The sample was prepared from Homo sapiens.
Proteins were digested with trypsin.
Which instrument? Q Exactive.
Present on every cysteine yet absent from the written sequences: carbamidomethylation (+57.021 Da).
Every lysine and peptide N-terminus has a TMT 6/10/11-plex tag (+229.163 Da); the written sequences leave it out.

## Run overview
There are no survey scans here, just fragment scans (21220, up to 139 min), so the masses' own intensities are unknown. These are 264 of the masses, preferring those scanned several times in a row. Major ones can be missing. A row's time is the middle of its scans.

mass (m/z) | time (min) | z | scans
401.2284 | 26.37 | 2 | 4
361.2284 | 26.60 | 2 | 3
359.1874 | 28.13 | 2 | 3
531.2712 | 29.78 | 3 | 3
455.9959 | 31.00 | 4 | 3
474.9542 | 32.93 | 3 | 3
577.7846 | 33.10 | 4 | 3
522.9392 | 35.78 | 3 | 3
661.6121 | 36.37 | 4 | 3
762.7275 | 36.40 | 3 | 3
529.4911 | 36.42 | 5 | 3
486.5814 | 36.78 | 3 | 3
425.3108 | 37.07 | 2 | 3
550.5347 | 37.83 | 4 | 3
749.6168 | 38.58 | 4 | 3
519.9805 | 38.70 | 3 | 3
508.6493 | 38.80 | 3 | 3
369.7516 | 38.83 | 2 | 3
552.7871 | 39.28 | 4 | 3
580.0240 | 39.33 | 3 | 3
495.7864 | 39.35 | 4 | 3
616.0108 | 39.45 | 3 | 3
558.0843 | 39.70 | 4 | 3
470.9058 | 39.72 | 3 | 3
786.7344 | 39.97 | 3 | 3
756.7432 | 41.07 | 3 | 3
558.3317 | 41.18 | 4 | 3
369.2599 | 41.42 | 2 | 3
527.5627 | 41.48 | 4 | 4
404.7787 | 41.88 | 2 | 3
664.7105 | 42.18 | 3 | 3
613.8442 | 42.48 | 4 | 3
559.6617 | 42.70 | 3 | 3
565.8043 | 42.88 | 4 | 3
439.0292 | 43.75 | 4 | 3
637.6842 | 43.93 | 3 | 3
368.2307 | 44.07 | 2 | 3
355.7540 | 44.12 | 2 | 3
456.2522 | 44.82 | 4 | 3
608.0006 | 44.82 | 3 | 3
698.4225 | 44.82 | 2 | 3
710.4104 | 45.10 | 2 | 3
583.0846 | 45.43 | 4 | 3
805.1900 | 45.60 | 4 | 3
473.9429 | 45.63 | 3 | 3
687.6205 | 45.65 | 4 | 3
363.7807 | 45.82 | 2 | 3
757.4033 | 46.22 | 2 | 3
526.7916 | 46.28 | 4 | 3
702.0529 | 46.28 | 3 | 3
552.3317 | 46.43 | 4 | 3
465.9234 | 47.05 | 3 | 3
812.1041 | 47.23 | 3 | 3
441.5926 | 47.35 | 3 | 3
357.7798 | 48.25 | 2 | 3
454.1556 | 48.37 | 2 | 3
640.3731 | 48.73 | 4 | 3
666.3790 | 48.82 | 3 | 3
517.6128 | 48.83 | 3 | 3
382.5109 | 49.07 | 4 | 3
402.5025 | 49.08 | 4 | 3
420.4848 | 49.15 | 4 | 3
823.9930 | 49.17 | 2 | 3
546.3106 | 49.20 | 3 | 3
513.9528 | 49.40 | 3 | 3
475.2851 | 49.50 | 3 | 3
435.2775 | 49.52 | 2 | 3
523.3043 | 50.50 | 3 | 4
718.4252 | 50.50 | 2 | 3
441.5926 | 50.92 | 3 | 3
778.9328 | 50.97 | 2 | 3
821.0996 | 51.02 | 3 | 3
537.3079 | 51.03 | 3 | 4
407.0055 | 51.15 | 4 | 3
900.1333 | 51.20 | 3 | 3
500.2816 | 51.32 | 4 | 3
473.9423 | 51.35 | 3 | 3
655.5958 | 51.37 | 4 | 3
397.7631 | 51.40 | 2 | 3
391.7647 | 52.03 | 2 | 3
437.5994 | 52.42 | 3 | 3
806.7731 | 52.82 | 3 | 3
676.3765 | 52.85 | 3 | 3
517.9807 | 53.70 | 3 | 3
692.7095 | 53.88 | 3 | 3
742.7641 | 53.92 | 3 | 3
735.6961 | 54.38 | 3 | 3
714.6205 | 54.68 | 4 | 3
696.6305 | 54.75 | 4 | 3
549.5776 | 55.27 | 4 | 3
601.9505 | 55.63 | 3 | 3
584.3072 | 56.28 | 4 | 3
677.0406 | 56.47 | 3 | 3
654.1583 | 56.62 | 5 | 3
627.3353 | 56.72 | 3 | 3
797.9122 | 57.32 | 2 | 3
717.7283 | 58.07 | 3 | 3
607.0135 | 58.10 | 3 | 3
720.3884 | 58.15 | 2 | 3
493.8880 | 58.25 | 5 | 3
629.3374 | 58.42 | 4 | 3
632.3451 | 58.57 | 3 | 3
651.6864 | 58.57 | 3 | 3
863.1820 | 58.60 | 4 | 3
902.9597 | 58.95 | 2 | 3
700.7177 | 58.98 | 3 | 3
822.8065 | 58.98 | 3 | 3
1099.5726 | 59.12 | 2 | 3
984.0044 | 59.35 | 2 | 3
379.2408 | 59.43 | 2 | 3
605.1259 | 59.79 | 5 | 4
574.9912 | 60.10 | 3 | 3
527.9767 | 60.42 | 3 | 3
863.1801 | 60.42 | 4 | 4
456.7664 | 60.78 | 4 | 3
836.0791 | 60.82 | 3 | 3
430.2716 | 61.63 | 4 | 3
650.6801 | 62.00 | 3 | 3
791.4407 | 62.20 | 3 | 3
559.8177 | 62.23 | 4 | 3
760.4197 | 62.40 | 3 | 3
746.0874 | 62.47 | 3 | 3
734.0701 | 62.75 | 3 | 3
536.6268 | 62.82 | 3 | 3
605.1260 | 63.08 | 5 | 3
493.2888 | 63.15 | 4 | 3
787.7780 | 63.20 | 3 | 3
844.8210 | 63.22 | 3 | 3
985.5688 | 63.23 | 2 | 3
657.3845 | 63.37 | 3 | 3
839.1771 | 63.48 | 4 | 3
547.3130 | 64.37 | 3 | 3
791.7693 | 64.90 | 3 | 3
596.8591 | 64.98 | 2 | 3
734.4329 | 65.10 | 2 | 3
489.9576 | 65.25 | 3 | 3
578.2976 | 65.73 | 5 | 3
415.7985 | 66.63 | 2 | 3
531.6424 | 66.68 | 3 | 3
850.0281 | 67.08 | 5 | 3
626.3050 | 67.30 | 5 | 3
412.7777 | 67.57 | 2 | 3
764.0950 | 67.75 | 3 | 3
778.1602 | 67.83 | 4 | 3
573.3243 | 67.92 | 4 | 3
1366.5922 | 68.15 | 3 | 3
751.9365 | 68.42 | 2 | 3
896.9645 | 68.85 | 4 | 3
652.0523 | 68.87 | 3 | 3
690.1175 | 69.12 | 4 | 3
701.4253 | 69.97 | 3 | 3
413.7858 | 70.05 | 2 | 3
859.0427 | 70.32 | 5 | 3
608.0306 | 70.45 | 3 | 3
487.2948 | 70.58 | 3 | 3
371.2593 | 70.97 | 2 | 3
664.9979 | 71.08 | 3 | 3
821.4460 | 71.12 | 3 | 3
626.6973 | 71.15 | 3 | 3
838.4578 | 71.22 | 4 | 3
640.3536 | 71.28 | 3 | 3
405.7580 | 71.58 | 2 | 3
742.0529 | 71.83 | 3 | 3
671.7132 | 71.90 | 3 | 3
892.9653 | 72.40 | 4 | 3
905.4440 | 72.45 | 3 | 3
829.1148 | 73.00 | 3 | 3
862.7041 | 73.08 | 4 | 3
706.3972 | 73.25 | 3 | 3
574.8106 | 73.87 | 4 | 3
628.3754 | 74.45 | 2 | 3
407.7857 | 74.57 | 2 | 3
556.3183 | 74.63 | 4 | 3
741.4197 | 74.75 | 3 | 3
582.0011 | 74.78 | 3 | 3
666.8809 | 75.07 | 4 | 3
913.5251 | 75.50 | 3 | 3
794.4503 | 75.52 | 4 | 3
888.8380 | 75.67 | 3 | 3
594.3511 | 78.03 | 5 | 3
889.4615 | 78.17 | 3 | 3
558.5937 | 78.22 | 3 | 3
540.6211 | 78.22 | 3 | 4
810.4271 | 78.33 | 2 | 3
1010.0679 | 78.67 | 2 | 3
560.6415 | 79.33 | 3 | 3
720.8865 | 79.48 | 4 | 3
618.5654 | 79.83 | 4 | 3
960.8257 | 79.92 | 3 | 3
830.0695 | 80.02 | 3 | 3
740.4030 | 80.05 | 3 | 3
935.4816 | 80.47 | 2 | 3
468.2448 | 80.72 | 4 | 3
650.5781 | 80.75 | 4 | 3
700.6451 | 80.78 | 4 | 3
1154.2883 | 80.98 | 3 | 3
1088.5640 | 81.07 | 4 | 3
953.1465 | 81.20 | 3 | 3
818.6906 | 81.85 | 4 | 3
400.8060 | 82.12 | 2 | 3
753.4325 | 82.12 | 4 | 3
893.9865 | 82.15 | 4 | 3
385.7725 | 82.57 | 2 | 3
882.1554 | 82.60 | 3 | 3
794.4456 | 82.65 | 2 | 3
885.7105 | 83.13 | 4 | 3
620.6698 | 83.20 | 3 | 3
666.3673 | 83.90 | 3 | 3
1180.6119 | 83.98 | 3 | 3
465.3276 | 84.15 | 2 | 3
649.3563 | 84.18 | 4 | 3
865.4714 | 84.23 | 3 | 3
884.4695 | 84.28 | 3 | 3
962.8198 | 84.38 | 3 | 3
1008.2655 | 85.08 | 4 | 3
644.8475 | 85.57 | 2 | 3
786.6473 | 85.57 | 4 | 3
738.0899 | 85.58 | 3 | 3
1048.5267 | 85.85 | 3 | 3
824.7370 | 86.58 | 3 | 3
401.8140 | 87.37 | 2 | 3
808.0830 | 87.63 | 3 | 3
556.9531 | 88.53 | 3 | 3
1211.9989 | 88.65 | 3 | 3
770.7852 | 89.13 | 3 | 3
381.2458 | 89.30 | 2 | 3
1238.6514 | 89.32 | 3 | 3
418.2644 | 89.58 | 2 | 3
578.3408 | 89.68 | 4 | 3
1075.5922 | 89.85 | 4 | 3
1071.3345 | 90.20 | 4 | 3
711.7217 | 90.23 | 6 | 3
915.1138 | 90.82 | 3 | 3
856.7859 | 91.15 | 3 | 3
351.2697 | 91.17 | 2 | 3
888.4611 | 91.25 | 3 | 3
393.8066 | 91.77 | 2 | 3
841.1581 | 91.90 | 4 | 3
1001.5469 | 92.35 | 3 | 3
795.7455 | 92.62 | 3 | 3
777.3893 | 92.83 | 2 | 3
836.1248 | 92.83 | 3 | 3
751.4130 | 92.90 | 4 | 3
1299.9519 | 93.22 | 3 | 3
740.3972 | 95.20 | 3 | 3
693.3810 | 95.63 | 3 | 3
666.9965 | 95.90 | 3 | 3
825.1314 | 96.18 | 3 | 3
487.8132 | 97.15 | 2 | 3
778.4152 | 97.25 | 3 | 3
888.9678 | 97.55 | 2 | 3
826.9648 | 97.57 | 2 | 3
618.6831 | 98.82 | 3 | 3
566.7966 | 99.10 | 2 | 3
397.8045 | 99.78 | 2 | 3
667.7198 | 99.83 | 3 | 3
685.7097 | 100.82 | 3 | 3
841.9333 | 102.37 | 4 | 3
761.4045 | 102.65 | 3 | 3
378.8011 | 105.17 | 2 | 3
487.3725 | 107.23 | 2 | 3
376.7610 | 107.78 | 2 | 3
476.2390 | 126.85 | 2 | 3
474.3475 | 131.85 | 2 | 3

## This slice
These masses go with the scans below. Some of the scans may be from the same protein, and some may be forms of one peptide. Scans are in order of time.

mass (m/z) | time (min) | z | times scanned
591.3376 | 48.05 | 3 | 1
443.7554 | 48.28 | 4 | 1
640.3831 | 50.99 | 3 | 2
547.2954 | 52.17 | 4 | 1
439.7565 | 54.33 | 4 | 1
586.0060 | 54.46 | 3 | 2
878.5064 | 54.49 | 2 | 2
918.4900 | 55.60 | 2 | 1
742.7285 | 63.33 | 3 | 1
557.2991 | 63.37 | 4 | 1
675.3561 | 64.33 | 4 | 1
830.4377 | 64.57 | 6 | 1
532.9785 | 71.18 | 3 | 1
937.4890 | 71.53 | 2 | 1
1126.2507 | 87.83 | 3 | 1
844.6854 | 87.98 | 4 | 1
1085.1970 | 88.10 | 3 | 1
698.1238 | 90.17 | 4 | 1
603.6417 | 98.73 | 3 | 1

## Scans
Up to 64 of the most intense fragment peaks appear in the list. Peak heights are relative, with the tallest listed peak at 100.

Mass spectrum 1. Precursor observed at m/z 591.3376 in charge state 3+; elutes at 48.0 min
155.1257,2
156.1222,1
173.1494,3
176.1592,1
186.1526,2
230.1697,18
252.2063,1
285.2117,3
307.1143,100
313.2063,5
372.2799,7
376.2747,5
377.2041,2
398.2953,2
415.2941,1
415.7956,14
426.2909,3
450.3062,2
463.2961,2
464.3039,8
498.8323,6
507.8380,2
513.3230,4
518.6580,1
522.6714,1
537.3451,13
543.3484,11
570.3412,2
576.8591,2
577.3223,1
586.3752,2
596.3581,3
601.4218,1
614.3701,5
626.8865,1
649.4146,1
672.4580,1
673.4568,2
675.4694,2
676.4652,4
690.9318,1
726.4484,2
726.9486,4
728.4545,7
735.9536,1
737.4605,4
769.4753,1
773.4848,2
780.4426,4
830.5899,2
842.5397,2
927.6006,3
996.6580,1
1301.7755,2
Match: M(ox)ISTPS(ph)PKK
Posterior probability: 0.85
Alternatives: none of these [0.15]
From: Nuclear cap-binding protein subunit 3 (NCBP3, Q53F19)
Peak labels: whole tag 230.1697; y3++ 415.7956; y5-H3PO4++ 498.8323; y1 376.2747; b4-CH4SO 614.3701; b3-CH4SO 513.3230; b2-CH4SO 426.2909; y4-H3PO4++ 450.3062; b1 377.2041; y3 830.5899; y5-H3PO4 996.6580; y8-H3PO4++ 649.4146; b3 577.3223

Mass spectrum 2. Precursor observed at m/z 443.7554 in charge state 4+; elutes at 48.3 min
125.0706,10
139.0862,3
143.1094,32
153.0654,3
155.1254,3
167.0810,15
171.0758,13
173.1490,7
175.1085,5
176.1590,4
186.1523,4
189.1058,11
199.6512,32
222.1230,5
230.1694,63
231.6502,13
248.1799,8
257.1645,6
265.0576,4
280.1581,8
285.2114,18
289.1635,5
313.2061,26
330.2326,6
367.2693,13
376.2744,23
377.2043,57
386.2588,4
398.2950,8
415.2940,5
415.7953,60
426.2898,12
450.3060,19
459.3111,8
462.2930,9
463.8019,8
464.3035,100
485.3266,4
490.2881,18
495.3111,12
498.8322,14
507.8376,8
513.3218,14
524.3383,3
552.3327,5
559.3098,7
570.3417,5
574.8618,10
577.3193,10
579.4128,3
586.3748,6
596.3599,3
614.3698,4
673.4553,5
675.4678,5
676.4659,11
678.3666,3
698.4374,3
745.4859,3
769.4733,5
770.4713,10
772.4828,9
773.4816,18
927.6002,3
Same neutral mass as scan 1, in a different charge state and at about the same time. The peaks in common include scan 1's b1, b3, y1 and y3++.
Match: M(ox)ISTPS(ph)PKK
Posterior probability: 0.90
Alternatives: M(ox)IST(ph)PSPKK [0.05]
From: Nuclear cap-binding protein subunit 3 (NCBP3, Q53F19)
Peak labels under the best match: whole tag 230.1694; y3++ 415.7953; b1 377.2043; y1 376.2744; y4-H3PO4++ 450.3060; b2 490.2881; y5-H3PO4++ 498.8322; b3-CH4SO 513.3218; y2++ 367.2693; b2-CH4SO 426.2898; b3 577.3193; a2 462.2930; b3-H2O 559.3098; b4-CH4SO 614.3698; b4 678.3666

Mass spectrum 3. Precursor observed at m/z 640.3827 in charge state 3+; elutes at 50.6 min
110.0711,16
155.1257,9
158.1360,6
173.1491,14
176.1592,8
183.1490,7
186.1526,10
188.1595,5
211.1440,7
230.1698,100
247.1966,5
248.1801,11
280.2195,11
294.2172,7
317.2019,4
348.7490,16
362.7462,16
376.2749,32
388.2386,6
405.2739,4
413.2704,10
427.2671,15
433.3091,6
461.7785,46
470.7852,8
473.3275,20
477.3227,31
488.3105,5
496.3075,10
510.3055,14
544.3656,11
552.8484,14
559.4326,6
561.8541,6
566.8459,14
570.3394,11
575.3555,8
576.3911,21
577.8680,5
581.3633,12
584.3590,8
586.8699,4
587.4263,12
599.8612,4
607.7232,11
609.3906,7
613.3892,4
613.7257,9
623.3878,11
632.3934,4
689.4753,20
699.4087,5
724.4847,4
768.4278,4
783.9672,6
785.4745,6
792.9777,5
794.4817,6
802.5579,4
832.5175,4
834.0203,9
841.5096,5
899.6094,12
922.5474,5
Match: KHES(ph)PLLVTK
Posterior probability: 0.99
From: Run domain Beclin-1-interacting and cysteine-rich domain-containing protein (RUBCN, Q92622)
Peak labels: whole tag 230.1698; b4-H3PO4++ 461.7785; y1 376.2749; y2 477.3227; y3 576.3911; y4 689.4753; b2++ 362.7462; imm H 110.0711; b3++ 427.2671; b6-H3PO4++ 566.8459; b5-H3PO4++ 510.3055; y6 899.6094; b1 587.4263; prec-H3PO4+++ 607.7232; b7-H3PO4++ 623.3878; internal PL-CO 183.1490; internal PL 211.1440; b1++ 294.2172; a1 559.4326; b4-H3PO4 922.5474; b2 724.4847; y5 802.5579

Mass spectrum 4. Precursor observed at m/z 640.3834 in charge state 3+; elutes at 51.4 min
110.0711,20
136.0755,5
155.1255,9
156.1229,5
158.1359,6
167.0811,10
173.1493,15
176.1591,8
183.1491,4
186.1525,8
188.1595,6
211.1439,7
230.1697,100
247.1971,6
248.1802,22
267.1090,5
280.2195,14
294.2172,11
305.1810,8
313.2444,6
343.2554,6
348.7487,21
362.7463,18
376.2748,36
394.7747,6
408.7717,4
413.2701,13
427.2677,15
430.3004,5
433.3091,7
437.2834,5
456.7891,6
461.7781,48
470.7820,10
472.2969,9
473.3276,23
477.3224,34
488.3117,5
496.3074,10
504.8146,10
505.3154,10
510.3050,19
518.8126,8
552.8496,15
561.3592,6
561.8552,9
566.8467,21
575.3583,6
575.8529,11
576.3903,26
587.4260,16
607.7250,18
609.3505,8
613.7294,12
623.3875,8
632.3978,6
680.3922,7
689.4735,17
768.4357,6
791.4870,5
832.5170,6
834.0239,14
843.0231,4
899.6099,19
The same precursor as scan 3. Recurring here: scan 3's b1++, b2++, b3++, y1, y2, y3, y4 and y6.
Match: KHES(ph)PLLVTK
Posterior probability: 0.99
From: Run domain Beclin-1-interacting and cysteine-rich domain-containing protein (RUBCN, Q92622)
Peak labels: whole tag 230.1697; b4-H3PO4++ 461.7781; y1 376.2748; y2 477.3224; y3 576.3903; b6-H3PO4++ 566.8467; imm H 110.0711; b5-H3PO4++ 510.3050; y6 899.6099; prec-H3PO4+++ 607.7250; b2++ 362.7463; y4 689.4735; b1 587.4260; b3++ 427.2677; b1++ 294.2172; b7-H3PO4++ 623.3875

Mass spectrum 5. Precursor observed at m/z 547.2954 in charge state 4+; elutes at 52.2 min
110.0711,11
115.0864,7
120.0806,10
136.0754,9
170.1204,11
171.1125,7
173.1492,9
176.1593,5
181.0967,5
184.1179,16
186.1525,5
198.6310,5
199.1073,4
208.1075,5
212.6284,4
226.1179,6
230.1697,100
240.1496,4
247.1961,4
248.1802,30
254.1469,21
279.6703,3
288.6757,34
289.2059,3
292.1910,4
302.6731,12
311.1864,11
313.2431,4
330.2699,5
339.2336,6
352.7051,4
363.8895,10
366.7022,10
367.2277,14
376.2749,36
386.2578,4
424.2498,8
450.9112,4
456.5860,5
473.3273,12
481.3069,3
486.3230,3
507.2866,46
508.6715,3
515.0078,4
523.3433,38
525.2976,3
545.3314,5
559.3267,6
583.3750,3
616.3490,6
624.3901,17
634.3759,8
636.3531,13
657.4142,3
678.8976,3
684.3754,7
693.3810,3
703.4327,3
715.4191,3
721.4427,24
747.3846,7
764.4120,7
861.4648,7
Match: HGT(ph)PQKYDPTFK
Posterior probability: 0.99
From: Choline transporter-like protein 2 (SLC44A2, Q8IWA5)
Peak labels: whole tag 230.1697; b3-H3PO4 507.2866; y2 523.3433; y1 376.2749; y4 721.4427; b3-H3PO4++ 254.1469; y3 624.3901; b1++ 184.1179; b1 367.2277; internal KYD 636.3531; b4-H3PO4++ 302.6731; imm H 110.0711; b5-H3PO4++ 366.7022; imm F 120.0806; imm Y 136.0754; b2 424.2498; internal QKYD 764.4120; internal PQKYD 861.4648; internal PT-CO 171.1125; b8-H3PO4++ 684.3754; internal PQ 226.1179; a1 339.2336; b6-H3PO4++ 545.3314; internal PT-H2O 181.0967; b2++ 212.6284; internal PT 199.1073; internal QK 486.3230; y4-H2O 703.4327; internal PQK 583.3750; y7++ 678.8976

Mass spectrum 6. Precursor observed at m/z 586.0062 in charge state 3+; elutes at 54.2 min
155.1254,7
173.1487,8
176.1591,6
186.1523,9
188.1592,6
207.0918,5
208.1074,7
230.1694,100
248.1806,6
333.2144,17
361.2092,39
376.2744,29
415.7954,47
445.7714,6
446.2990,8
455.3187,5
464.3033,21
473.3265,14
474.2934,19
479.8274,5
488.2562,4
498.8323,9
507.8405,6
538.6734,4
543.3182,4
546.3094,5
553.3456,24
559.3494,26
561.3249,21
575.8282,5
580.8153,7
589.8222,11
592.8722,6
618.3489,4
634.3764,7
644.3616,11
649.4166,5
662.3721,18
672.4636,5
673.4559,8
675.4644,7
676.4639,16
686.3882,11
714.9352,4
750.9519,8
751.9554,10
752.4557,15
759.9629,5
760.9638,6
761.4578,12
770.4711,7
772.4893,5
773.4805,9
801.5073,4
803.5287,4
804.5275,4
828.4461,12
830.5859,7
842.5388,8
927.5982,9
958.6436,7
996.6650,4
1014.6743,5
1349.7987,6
Against scan 1, the neutral mass is about 15.99 Da lighter. Shared peaks include scan 1's y1, y3 and y3++. Moved by the same mass: that scan's b1 to 361.2092, b3 to 561.3249.
Match: MISTPS(ph)PKK
Posterior probability: 0.85
Alternatives: MIST(ph)PSPKK [0.10]
From: Nuclear cap-binding protein subunit 3 (NCBP3, Q53F19)
Peak labels under the best match: whole tag 230.1694; y3++ 415.7954; b1 361.2092; y1 376.2744; prec-H3PO4+++ 553.3456; b3 561.3249; b2 474.2934; b4 662.3721; a1 333.2144; b6-H3PO4 828.4461; b4-H2O 644.3616; y5-H3PO4++ 498.8323; a2 446.2990; a4 634.3764; y3 830.5859; y7-H3PO4++ 592.8722; y8-H3PO4++ 649.4166; b3-H2O 543.3182; y5-H3PO4 996.6650

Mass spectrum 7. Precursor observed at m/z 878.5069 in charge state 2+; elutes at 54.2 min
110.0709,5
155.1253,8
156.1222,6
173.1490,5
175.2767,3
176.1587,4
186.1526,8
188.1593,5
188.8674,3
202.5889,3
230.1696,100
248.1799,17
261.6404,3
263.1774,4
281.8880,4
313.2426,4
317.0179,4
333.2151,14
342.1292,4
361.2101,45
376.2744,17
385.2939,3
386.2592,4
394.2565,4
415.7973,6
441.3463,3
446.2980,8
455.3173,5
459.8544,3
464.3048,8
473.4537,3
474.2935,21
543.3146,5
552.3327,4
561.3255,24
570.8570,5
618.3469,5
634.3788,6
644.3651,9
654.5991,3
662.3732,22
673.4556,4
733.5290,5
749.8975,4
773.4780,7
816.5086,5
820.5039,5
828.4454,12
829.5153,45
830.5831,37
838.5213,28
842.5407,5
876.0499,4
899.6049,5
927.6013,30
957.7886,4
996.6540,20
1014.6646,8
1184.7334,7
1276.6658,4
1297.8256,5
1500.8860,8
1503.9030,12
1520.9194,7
The same neutral mass as scan 6, in a different charge state and at about the same time. The peaks in common include that scan's b1, b2, b3, b4, y1 and y3.
Match: MISTPS(ph)PKK
Posterior probability: 0.98
From: Nuclear cap-binding protein subunit 3 (NCBP3, Q53F19)
Peak labels: whole tag 230.1696; b1 361.2101; prec-H3PO4++ 829.5153; y3 830.5831; b3 561.3255; b4 662.3732; b2 474.2935; y5-H3PO4 996.6540; y1 376.2744; a1 333.2151; b6-H3PO4 828.4454; b4-H2O 644.3651; a2 446.2980; y7-H3PO4 1184.7334; a4 634.3788; internal PK 455.3173; b3-H2O 543.3146; y2 733.5290; y8-H3PO4 1297.8256; y4-H3PO4 899.6049

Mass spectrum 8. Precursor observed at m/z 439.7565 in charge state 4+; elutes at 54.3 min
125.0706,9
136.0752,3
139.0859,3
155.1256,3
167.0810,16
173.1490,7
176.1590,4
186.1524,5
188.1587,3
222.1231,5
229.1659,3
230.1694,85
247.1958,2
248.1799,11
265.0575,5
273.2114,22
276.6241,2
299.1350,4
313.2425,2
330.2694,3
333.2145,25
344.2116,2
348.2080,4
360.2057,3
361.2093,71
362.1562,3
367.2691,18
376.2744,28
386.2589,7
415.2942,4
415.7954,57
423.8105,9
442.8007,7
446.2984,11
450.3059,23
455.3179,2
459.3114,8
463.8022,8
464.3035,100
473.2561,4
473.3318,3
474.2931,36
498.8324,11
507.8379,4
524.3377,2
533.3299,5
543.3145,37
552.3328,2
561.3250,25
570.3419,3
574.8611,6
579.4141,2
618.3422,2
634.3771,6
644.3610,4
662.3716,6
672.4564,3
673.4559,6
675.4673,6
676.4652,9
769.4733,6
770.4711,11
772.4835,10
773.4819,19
Same neutral mass as scan 6, at another charge and at about the same time. The peaks in common include that scan's b1, b2, b3, b4, y1 and y3++.
Match: MISTPS(ph)PKK
Posterior probability: 0.95
From: Nuclear cap-binding protein subunit 3 (NCBP3, Q53F19)
Peak labels: whole tag 230.1694; b1 361.2093; y3++ 415.7954; b3-H2O 543.3145; b2 474.2931; y1 376.2744; b3 561.3250; a1 333.2145; y4-H3PO4++ 450.3059; y2++ 367.2691; y5-H3PO4++ 498.8324; a2 446.2984; a4 634.3771; b4 662.3716; internal PS(ph) 265.0575; a3 533.3299; b4-H2O 644.3610; internal PK 455.3179

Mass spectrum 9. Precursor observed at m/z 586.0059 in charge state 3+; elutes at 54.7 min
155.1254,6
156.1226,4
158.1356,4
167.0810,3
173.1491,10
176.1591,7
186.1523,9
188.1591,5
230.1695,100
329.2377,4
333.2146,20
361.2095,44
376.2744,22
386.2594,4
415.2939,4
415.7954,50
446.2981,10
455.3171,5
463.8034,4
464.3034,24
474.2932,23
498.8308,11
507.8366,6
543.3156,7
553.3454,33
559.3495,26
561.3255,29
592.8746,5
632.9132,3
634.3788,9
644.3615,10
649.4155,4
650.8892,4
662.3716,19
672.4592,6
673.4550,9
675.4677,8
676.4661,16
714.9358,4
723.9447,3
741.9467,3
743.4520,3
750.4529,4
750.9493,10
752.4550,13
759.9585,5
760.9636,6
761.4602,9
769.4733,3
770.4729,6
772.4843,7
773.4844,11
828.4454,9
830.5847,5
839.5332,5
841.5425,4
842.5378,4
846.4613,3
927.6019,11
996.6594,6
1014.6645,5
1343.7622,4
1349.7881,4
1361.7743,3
The same precursor as scan 6. The peaks in common include that scan's b1, b2, b3, b4, y1, y3 and y3++.
Match: MISTPS(ph)PKK
Posterior probability: 0.75
Alternatives: MIST(ph)PSPKK [0.20]
From: Nuclear cap-binding protein subunit 3 (NCBP3, Q53F19)
Peak labels under the best match: whole tag 230.1695; y3++ 415.7954; b1 361.2095; prec-H3PO4+++ 553.3454; b3 561.3255; b2 474.2932; y1 376.2744; a1 333.2146; b4 662.3716; y5-H3PO4++ 498.8308; b4-H2O 644.3615; a2 446.2981; b6-H3PO4 828.4454; a4 634.3788; b3-H2O 543.3156; y5-H3PO4 996.6594; internal PK 455.3171; y7-H3PO4++ 592.8746; y3 830.5847; y8-H3PO4++ 649.4155

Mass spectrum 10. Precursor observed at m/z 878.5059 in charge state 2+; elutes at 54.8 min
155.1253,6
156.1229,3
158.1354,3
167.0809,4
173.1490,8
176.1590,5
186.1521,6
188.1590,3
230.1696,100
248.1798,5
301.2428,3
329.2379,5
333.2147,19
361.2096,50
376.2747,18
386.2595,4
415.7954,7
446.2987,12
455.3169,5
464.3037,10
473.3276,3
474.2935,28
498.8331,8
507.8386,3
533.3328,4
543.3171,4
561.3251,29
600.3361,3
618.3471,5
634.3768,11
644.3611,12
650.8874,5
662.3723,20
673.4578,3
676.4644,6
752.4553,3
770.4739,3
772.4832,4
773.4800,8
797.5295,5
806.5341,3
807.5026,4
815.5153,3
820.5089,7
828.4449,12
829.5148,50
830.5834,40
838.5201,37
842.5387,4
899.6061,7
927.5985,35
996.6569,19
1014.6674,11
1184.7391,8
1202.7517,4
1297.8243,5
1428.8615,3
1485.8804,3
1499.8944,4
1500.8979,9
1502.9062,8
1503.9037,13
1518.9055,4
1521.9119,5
Same neutral mass as scan 8, in a different charge state and at about the same time. The peaks in common include scan 8's b1, b2, b3, b4 and y1.
Match: MISTPS(ph)PKK
Posterior probability: 0.98
From: Nuclear cap-binding protein subunit 3 (NCBP3, Q53F19)
Peak labels: whole tag 230.1696; prec-H3PO4++ 829.5148; b1 361.2096; y3 830.5834; b3 561.3251; b2 474.2935; b4 662.3723; y5-H3PO4 996.6569; a1 333.2147; y1 376.2747; b6-H3PO4 828.4449; b4-H2O 644.3611; a2 446.2987; a4 634.3768; y7-H3PO4 1184.7391; y5-H3PO4++ 498.8331; y4-H3PO4 899.6061; y8-H3PO4 1297.8243; internal PK 455.3169; b3-H2O 543.3171; a3 533.3328

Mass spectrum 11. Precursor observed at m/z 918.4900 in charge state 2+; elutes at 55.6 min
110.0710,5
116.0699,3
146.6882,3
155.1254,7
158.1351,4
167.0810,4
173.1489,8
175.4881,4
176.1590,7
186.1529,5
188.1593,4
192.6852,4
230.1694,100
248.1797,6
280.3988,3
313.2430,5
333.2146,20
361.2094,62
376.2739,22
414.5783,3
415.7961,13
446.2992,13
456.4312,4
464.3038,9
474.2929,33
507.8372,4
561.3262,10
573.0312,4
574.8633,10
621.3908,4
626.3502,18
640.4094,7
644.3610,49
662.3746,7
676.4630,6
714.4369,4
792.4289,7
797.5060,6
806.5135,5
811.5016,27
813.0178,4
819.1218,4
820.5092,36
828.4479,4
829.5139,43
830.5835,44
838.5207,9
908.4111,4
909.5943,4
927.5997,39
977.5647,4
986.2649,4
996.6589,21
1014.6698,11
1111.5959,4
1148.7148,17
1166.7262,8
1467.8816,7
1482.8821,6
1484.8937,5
Against scan 7, the neutral mass is about 79.97 Da heavier. Shared peaks include that scan's b1, b2, b3, y1 and y3.
Match: MIST(ph)PS(ph)PKK
Posterior probability: 0.98
From: Nuclear cap-binding protein subunit 3 (NCBP3, Q53F19)
Peak labels: whole tag 230.1694; b1 361.2094; b4-H3PO4 644.3610; y3 830.5835; b2 474.2929; y1 376.2739; y5-H3PO4 996.6589; a1 333.2146; a2 446.2992; b3 561.3262; b6-H3PO4 908.4111

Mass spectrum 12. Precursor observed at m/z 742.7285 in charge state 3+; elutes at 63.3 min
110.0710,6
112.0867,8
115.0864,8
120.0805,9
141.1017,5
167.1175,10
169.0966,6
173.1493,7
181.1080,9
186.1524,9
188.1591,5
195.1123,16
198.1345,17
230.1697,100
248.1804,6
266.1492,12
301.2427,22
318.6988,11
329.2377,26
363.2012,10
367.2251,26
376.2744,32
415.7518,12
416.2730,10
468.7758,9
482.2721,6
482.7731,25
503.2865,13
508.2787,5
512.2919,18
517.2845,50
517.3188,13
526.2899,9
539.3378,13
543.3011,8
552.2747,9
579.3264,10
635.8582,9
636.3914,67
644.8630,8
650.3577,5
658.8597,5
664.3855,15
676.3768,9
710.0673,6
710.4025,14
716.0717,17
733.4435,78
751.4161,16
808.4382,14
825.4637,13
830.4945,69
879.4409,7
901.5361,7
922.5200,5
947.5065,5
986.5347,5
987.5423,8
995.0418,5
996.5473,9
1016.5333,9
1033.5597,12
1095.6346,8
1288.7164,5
Match: VSTFSGRS(ph)PPAPPPYK
Posterior probability: 0.99
From: Histone-lysine N-methyltransferase 2B (KMT2B, Q9UMN6)
Peak labels: whole tag 230.1697; y4 733.4435; y5 830.4945; y3 636.3914; b8-H3PO4++ 517.2845; y1 376.2744; b1 329.2377; y4++ 367.2251; b7++ 482.7731; a1 301.2427; internal PP 195.1123; b5 751.4161; b4 664.3855; b6 808.4382; prec-H3PO4+++ 13C 710.4025; y2 539.3378; b3 517.3188; y5++ 415.7518; internal PPA 266.1492; b8-H3PO4 1033.5597; y3++ 318.6988; internal PP-CO 167.1175; b2 416.2730; internal PPAP 363.2012; imm F 120.0805; y8 1095.6346; imm R-NH3 112.0867; y6 901.5361; prec-H3PO4+++ 710.0673; internal PA 169.0966; b7-NH3 947.5065; internal PA-CO 141.1017

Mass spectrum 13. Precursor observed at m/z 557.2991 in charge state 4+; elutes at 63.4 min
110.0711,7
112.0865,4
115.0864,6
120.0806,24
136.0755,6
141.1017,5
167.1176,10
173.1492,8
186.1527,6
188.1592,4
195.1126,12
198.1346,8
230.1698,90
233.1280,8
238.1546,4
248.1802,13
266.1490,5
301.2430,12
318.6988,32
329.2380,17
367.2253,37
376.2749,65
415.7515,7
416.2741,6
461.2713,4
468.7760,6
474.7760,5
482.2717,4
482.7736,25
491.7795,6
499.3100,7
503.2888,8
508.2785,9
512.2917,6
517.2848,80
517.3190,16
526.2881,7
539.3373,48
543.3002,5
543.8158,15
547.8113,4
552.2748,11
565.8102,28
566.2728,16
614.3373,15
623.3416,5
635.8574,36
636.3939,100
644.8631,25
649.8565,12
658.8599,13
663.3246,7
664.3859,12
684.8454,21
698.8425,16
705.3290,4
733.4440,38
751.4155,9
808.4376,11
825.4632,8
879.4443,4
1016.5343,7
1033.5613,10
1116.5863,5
Same neutral mass as scan 12, at another charge and at about the same time. Shared peaks include scan 12's b7++, y1, y2, y3, y3++, y4, y4++ and y5++.
Match: VSTFSGRS(ph)PPAPPPYK
Posterior probability: 0.99
From: Histone-lysine N-methyltransferase 2B (KMT2B, Q9UMN6)
Peak labels: y3 636.3939; whole tag 230.1698; b8-H3PO4++ 517.2848; y1 376.2749; y2 539.3373; y4 733.4440; y4++ 367.2253; y3++ 318.6988; b9-H3PO4++ 565.8102; b7++ 482.7736; imm F 120.0806; b1 329.2380; b11++ 698.8425; b3 517.3190; b8++ 566.2728; b10-H3PO4++ 614.3373; a1 301.2430; b4 664.3859; b11-H3PO4++ 649.8565; internal PP 195.1126; b6 808.4376; internal PP-CO 167.1176; b8-H3PO4 1033.5613; b5 751.4155; b3-H2O 499.3100; y5++ 415.7515; b10++ 663.3246; imm Y 136.0755; b2 416.2741; internal PPA 266.1490; imm R-NH3 112.0865

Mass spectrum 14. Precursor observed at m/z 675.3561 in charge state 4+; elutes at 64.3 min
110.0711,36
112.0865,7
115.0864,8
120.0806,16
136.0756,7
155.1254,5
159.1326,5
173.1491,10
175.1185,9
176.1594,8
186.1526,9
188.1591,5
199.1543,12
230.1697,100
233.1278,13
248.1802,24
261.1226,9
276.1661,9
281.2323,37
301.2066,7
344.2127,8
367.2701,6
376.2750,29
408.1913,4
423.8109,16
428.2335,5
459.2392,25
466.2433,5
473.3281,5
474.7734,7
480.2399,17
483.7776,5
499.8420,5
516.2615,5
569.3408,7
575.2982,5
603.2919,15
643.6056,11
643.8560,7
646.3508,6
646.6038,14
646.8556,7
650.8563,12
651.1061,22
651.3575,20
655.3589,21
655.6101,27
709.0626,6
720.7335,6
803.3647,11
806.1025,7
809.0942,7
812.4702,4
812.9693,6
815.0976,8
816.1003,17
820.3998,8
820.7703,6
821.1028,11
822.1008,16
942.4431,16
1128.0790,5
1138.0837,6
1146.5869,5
Match: NDGSAERPYFMS(ph)STLKK
Posterior probability: 0.30
Alternatives: NDGSAERPYFMSST(ph)LKK [0.20]; NDGSAERPYFMSS(ph)TLKK [0.20]; NDGSAERPY(ph)FMSSTLKK [0.15]
From: Choline transporter-like protein 2 (SLC44A2, Q8IWA5)
Peak labels under the best match: whole tag 230.1697; y1 376.2750; b2 459.2392; prec-H3PO4++++ 13C 651.1061; prec-H3PO4++++ 13C2 651.3575; b7++ 480.2399; y3++ 423.8109; imm F 120.0806; b7-NH3 942.4431; b4 603.2919; prec-H3PO4++++ 650.8563; b6 803.3647; b1 344.2127; imm Y 136.0756; imm R-NH3 112.0865; y2++ 367.2701; a4 575.2982; b3 516.2615; internal PYF 408.1913

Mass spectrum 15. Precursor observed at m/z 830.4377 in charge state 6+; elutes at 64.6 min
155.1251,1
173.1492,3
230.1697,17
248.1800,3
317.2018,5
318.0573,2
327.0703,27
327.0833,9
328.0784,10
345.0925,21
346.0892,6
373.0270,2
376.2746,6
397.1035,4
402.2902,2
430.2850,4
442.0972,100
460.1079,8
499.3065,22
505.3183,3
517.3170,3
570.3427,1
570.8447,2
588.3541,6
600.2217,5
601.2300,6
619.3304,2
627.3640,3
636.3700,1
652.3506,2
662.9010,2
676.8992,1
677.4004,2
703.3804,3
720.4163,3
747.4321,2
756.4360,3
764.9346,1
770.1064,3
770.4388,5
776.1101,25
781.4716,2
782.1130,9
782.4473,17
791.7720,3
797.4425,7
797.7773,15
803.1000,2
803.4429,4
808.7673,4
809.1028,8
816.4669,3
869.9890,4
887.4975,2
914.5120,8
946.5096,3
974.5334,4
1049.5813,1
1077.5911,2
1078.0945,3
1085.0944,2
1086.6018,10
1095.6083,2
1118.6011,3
Match: not identified

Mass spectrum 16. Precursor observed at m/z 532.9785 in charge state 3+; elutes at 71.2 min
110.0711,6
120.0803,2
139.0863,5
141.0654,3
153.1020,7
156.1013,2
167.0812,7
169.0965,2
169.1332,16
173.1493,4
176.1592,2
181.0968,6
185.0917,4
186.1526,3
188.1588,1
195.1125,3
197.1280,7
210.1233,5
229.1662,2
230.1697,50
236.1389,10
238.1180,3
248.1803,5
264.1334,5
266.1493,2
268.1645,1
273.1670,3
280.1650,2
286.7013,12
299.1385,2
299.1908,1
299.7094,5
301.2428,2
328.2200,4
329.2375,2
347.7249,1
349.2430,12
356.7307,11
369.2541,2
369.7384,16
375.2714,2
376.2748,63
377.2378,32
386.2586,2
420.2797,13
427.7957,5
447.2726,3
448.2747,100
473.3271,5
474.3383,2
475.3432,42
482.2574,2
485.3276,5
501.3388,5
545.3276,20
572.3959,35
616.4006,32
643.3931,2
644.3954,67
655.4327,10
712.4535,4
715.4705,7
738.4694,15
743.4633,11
Match: FAPVVTT(ph)PVK
Posterior probability: 0.95
From: Histone-lysine N-methyltransferase 2B (KMT2B, Q9UMN6)
Peak labels: b2 448.2747; b4 644.3954; y1 376.2748; whole tag 230.1697; y2 475.3432; y3 572.3959; b1 377.2378; a4 616.4006; b3 545.3276; internal PV-CO 169.1332; a2 420.2797; y3++ 286.7013; a1 349.2430; b5 743.4633; y4-H3PO4 655.4327; a5 715.4705; internal PV 197.1280; y4-H3PO4++ 328.2200; internal AP 169.0965; imm F 120.0803; internal APV 268.1645

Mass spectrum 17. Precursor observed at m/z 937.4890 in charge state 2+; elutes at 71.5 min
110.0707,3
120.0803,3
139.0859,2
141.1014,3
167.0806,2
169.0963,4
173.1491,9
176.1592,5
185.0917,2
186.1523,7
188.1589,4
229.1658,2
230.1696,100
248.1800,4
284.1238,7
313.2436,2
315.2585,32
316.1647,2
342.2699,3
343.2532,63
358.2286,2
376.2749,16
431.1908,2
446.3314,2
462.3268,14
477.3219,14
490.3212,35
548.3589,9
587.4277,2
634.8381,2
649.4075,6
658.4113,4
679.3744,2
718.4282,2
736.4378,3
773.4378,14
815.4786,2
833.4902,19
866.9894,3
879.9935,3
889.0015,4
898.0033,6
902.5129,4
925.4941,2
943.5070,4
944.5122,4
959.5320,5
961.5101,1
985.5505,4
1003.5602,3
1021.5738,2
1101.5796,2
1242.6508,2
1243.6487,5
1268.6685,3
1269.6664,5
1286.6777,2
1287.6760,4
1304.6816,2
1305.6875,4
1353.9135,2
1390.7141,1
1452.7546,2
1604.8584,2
Match: LFPADTS(ph)PSTATK
Posterior probability: 0.90
Alternatives: LFPADT(ph)SPSTATK [0.10]
From: Zinc finger CCHC domain-containing protein 8 (ZCCHC8, Q6NZY4)
Peak labels under the best match: whole tag 230.1696; b1 343.2532; b2 490.3212; a1 315.2585; y6 833.4902; y1 376.2749; a2 462.3268; y2 477.3219; b5 773.4378; y3 548.3589; internal PAD 284.1238; y4 649.4075; y7-H3PO4 902.5129; b7-H3PO4 13C 944.5122; b4 658.4113; b7-H3PO4 943.5070; internal PA 169.0963; y5 736.4378; internal PA-CO 141.1014; y8-H3PO4 1003.5602; imm F 120.0803; y11-H3PO4 1286.6777; y6-H2O 815.4786; internal PS 185.0917; y5-H2O 718.4282; internal PS-H2O 167.0806; internal FPAD 431.1908; internal FPA 316.1647

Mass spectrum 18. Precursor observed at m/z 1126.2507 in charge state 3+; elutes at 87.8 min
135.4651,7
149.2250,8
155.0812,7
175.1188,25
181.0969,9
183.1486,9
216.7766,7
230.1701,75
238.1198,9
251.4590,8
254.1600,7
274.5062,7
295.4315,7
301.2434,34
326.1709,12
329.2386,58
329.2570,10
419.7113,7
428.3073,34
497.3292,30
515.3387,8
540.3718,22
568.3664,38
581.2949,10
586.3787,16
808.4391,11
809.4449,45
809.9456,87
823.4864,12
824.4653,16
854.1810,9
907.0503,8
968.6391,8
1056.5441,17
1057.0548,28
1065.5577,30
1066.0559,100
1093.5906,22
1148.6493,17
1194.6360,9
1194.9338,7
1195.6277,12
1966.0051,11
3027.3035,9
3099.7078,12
Match: VVSAPT(ph)GPLDPASAADGLPRPWSPPPTGSLR picked at isotope +1
Posterior probability: 0.85
Alternatives: none of these [0.15]
From: Semaphorin-6B (SEMA6B, Q9H3T3)
Peak labels: y21++ 13C 1066.0559; y15++ 13C 809.9456; whole tag 230.1701; b1 329.2386; y15++ 809.4449; b4-H2O 568.3664; a1 301.2434; b2 428.3073; b3-H2O 497.3292; y21++ 1065.5577; y21-H2O++ 13C 1057.0548; y1 175.1188; b10-H3PO4 1148.6493; y21-H2O++ 1056.5441; b4 586.3787; y8 824.4653; internal PLD 326.1709; b7-H3PO4 823.4864; internal PLDPAS 581.2949; y11 1194.6360; b3 515.3387; internal PR 254.1600; internal GP 155.0812

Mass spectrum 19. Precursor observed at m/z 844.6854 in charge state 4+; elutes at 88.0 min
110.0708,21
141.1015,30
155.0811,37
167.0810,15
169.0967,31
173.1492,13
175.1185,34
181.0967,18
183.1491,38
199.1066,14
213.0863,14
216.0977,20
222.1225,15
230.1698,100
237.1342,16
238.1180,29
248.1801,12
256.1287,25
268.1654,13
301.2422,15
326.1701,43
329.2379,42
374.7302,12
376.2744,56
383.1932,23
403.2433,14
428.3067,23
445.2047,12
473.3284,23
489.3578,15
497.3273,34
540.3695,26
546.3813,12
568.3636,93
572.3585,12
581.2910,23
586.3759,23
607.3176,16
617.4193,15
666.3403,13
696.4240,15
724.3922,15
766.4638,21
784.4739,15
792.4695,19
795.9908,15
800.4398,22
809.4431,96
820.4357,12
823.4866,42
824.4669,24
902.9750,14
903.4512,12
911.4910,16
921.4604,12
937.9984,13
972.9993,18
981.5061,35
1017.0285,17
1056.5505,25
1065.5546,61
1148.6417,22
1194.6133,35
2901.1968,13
Match: VVS(ph)APTGPLDPASAADGLPRPWSPPPTGSLR
Posterior probability: 0.99
From: Semaphorin-6B (SEMA6B, Q9H3T3)
Peak labels: whole tag 230.1698; y15++ 809.4431; b4-H3PO4 568.3636; y21++ 1065.5546; internal PLD 326.1701; b7-H3PO4 823.4866; b1 329.2379; internal GP 155.0811; y19++ 981.5061; y11 1194.6133; b3-H3PO4 497.3273; y1 175.1185; internal AP 169.0967; internal AP-CO 141.1015; internal PTG-H2O 238.1180; internal PTG 256.1287; y21-H2O++ 1056.5505; y8 824.4669; b2 428.3067; internal PTGPLD 581.2910; internal GPLD 383.1932; y15-H2O++ 800.4398; b10-H3PO4 1148.6417; b6-H3PO4 766.4638; internal PT-H2O 181.0967; y19-NH3++ 972.9993; y20++ 1017.0285; y9 911.4910; a1 301.2422; y13++ 724.3922; internal PT 199.1066; internal DP 213.0863; y18++ 937.9984; b4 666.3403; internal GPL 268.1654; b7-H2O 903.4512; b7 921.4604

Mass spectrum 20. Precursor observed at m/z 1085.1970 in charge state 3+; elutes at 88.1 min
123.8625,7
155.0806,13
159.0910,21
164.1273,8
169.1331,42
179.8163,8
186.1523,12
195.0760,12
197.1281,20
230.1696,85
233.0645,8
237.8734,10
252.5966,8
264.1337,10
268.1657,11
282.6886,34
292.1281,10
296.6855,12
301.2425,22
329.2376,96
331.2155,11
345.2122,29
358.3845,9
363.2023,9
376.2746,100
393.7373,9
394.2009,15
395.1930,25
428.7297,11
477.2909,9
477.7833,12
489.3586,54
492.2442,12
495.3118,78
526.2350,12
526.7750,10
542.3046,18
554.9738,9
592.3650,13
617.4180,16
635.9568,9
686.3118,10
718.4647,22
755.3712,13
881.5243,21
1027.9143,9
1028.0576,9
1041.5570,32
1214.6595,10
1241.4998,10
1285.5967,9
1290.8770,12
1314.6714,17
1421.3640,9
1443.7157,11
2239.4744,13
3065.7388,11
Match: VPS(ph)PPPPAEMSSGPVAESWCYTQIK
Posterior probability: 0.99
From: Speckle-type POZ protein (SPOP, O43791)
Peak labels: y1 376.2746; b1 329.2376; whole tag 230.1696; b3-H3PO4 495.3118; y2 489.3586; internal PV-CO 169.1331; y6 1041.5570; internal PPAE 395.1930; y4 718.4647; a1 301.2425; imm W 159.0910; y5 881.5243; internal PV 197.1281; y8 1314.6714; y3 617.4180; internal GP 155.0806; b4-H3PO4 592.3650; internal PPPAE 492.2442; internal PPAEM 526.2350; y9 1443.7157; internal PVA 268.1657; internal PPPA 363.2023

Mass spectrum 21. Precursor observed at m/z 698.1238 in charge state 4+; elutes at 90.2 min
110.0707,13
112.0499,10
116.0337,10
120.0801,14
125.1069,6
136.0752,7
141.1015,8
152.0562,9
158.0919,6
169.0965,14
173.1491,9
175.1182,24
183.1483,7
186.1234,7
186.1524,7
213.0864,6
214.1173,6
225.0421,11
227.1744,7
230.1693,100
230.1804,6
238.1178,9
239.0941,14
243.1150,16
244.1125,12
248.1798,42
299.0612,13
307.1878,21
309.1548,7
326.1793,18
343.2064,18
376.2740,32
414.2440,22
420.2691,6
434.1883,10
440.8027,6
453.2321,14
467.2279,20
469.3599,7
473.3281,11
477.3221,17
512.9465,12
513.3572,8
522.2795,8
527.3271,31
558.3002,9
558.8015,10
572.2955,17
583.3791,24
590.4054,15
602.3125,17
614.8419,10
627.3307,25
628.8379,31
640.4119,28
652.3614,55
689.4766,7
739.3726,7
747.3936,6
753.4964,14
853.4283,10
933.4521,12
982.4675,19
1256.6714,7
Match: AWDHGHPLLPAS(ph)ASSSLLLLAPAR
Posterior probability: 0.75
Alternatives: AWDHGHPLLPASASS(ph)SLLLLAPAR [0.10]; AWDHGHPLLPASASSS(ph)LLLLAPAR [0.10]; AWDHGHPLLPASAS(ph)SSLLLLAPAR [0.05]
From: Semaphorin-6B (SEMA6B, Q9H3T3)
Peak labels under the best match: whole tag 230.1693; b9++ 628.8379; y5 527.3271; y6 640.4119; y1 175.1182; y4 414.2440; b6++ 467.2279; y3 343.2064; y3-NH3 326.1793; b8++ 572.2955; b3 602.3125; y7 753.4964; imm H 110.0707; b6 933.4521; b9 1256.6714; b4 739.3726; y1-NH3 158.0919; b12-H3PO4++ 747.3936

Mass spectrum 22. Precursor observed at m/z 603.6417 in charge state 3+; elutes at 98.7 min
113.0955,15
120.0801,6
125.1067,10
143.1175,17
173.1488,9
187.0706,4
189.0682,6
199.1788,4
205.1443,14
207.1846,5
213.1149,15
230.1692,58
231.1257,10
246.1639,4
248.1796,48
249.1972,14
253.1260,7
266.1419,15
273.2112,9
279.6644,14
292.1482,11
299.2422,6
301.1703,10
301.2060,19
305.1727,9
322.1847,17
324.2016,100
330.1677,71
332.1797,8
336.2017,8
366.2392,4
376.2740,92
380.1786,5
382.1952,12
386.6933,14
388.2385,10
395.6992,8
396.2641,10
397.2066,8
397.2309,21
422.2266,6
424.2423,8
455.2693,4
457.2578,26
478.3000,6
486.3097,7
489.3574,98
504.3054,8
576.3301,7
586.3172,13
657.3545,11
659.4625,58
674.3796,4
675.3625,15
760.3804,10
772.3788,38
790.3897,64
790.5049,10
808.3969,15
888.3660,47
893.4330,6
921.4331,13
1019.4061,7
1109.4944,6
Match: ASS(ph)FADMMGILK
Posterior probability: 0.95
From: Mitochondrial fission regulator 1-like (MTFR1L, Q9H019)
Peak labels: y2 489.3574; y1 376.2740; b6-H3PO4 790.3897; whole tag 230.1692; y4 659.4625; b6 888.3660; b3-H3PO4 457.2578; b1 301.2060; b5-H3PO4 675.3625; b7-H3PO4 921.4331; y5 790.5049; b2 388.2385; a1 273.2112; b7 1019.4061; imm F 120.0801; b9-H3PO4 1109.4944

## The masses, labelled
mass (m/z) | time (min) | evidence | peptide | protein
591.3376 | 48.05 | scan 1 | M(ox)ISTPS(ph)PKK | NCBP3
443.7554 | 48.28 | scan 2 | M(ox)ISTPS(ph)PKK (site uncertain) | NCBP3
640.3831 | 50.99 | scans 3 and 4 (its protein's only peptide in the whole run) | KHES(ph)PLLVTK | RUBCN (rests on one peptide)
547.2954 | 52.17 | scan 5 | HGT(ph)PQKYDPTFK | SLC44A2
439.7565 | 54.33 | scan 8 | MISTPS(ph)PKK | NCBP3
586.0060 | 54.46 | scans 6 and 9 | MISTPS(ph)PKK (site uncertain) | NCBP3
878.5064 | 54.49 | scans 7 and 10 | MISTPS(ph)PKK | NCBP3
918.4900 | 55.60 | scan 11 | MIST(ph)PS(ph)PKK | NCBP3
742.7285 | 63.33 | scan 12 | VSTFSGRS(ph)PPAPPPYK | KMT2B
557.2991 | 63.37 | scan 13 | VSTFSGRS(ph)PPAPPPYK | KMT2B
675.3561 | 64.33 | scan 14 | NDGSAERPYFMS(ph)STLKK (site uncertain) | SLC44A2
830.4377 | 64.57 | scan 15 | not assigned | -
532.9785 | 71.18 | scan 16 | FAPVVTT(ph)PVK | KMT2B
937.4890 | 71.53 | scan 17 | LFPADTS(ph)PSTATK (site uncertain) | ZCCHC8
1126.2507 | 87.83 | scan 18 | VVSAPT(ph)GPLDPASAADGLPRPWSPPPTGSLR picked at isotope +1 | SEMA6B
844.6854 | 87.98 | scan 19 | VVS(ph)APTGPLDPASAADGLPRPWSPPPTGSLR | SEMA6B
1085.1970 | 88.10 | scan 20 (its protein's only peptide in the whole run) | VPS(ph)PPPPAEMSSGPVAESWCYTQIK | SPOP (rests on one peptide)
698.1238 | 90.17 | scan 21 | AWDHGHPLLPAS(ph)ASSSLLLLAPAR (site uncertain) | SEMA6B
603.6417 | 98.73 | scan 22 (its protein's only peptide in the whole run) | ASS(ph)FADMMGILK | MTFR1L (rests on one peptide)

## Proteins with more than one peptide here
- Scans 5 and 14: 2 peptides of Choline transporter-like protein 2 (SLC44A2, Q8IWA5). These scans cover residues 12-23 and 678-694 of its 706 residues.
- Scans 12, 13 and 16: 2 peptides of Histone-lysine N-methyltransferase 2B (KMT2B, Q9UMN6). These scans cover residues 707-716 and 2281-2296 of its 2715 residues.
- Scans 18, 19 and 21: 2 peptides of Semaphorin-6B (SEMA6B, Q9H3T3). These scans cover residues 734-757 and 800-830 of its 888 residues.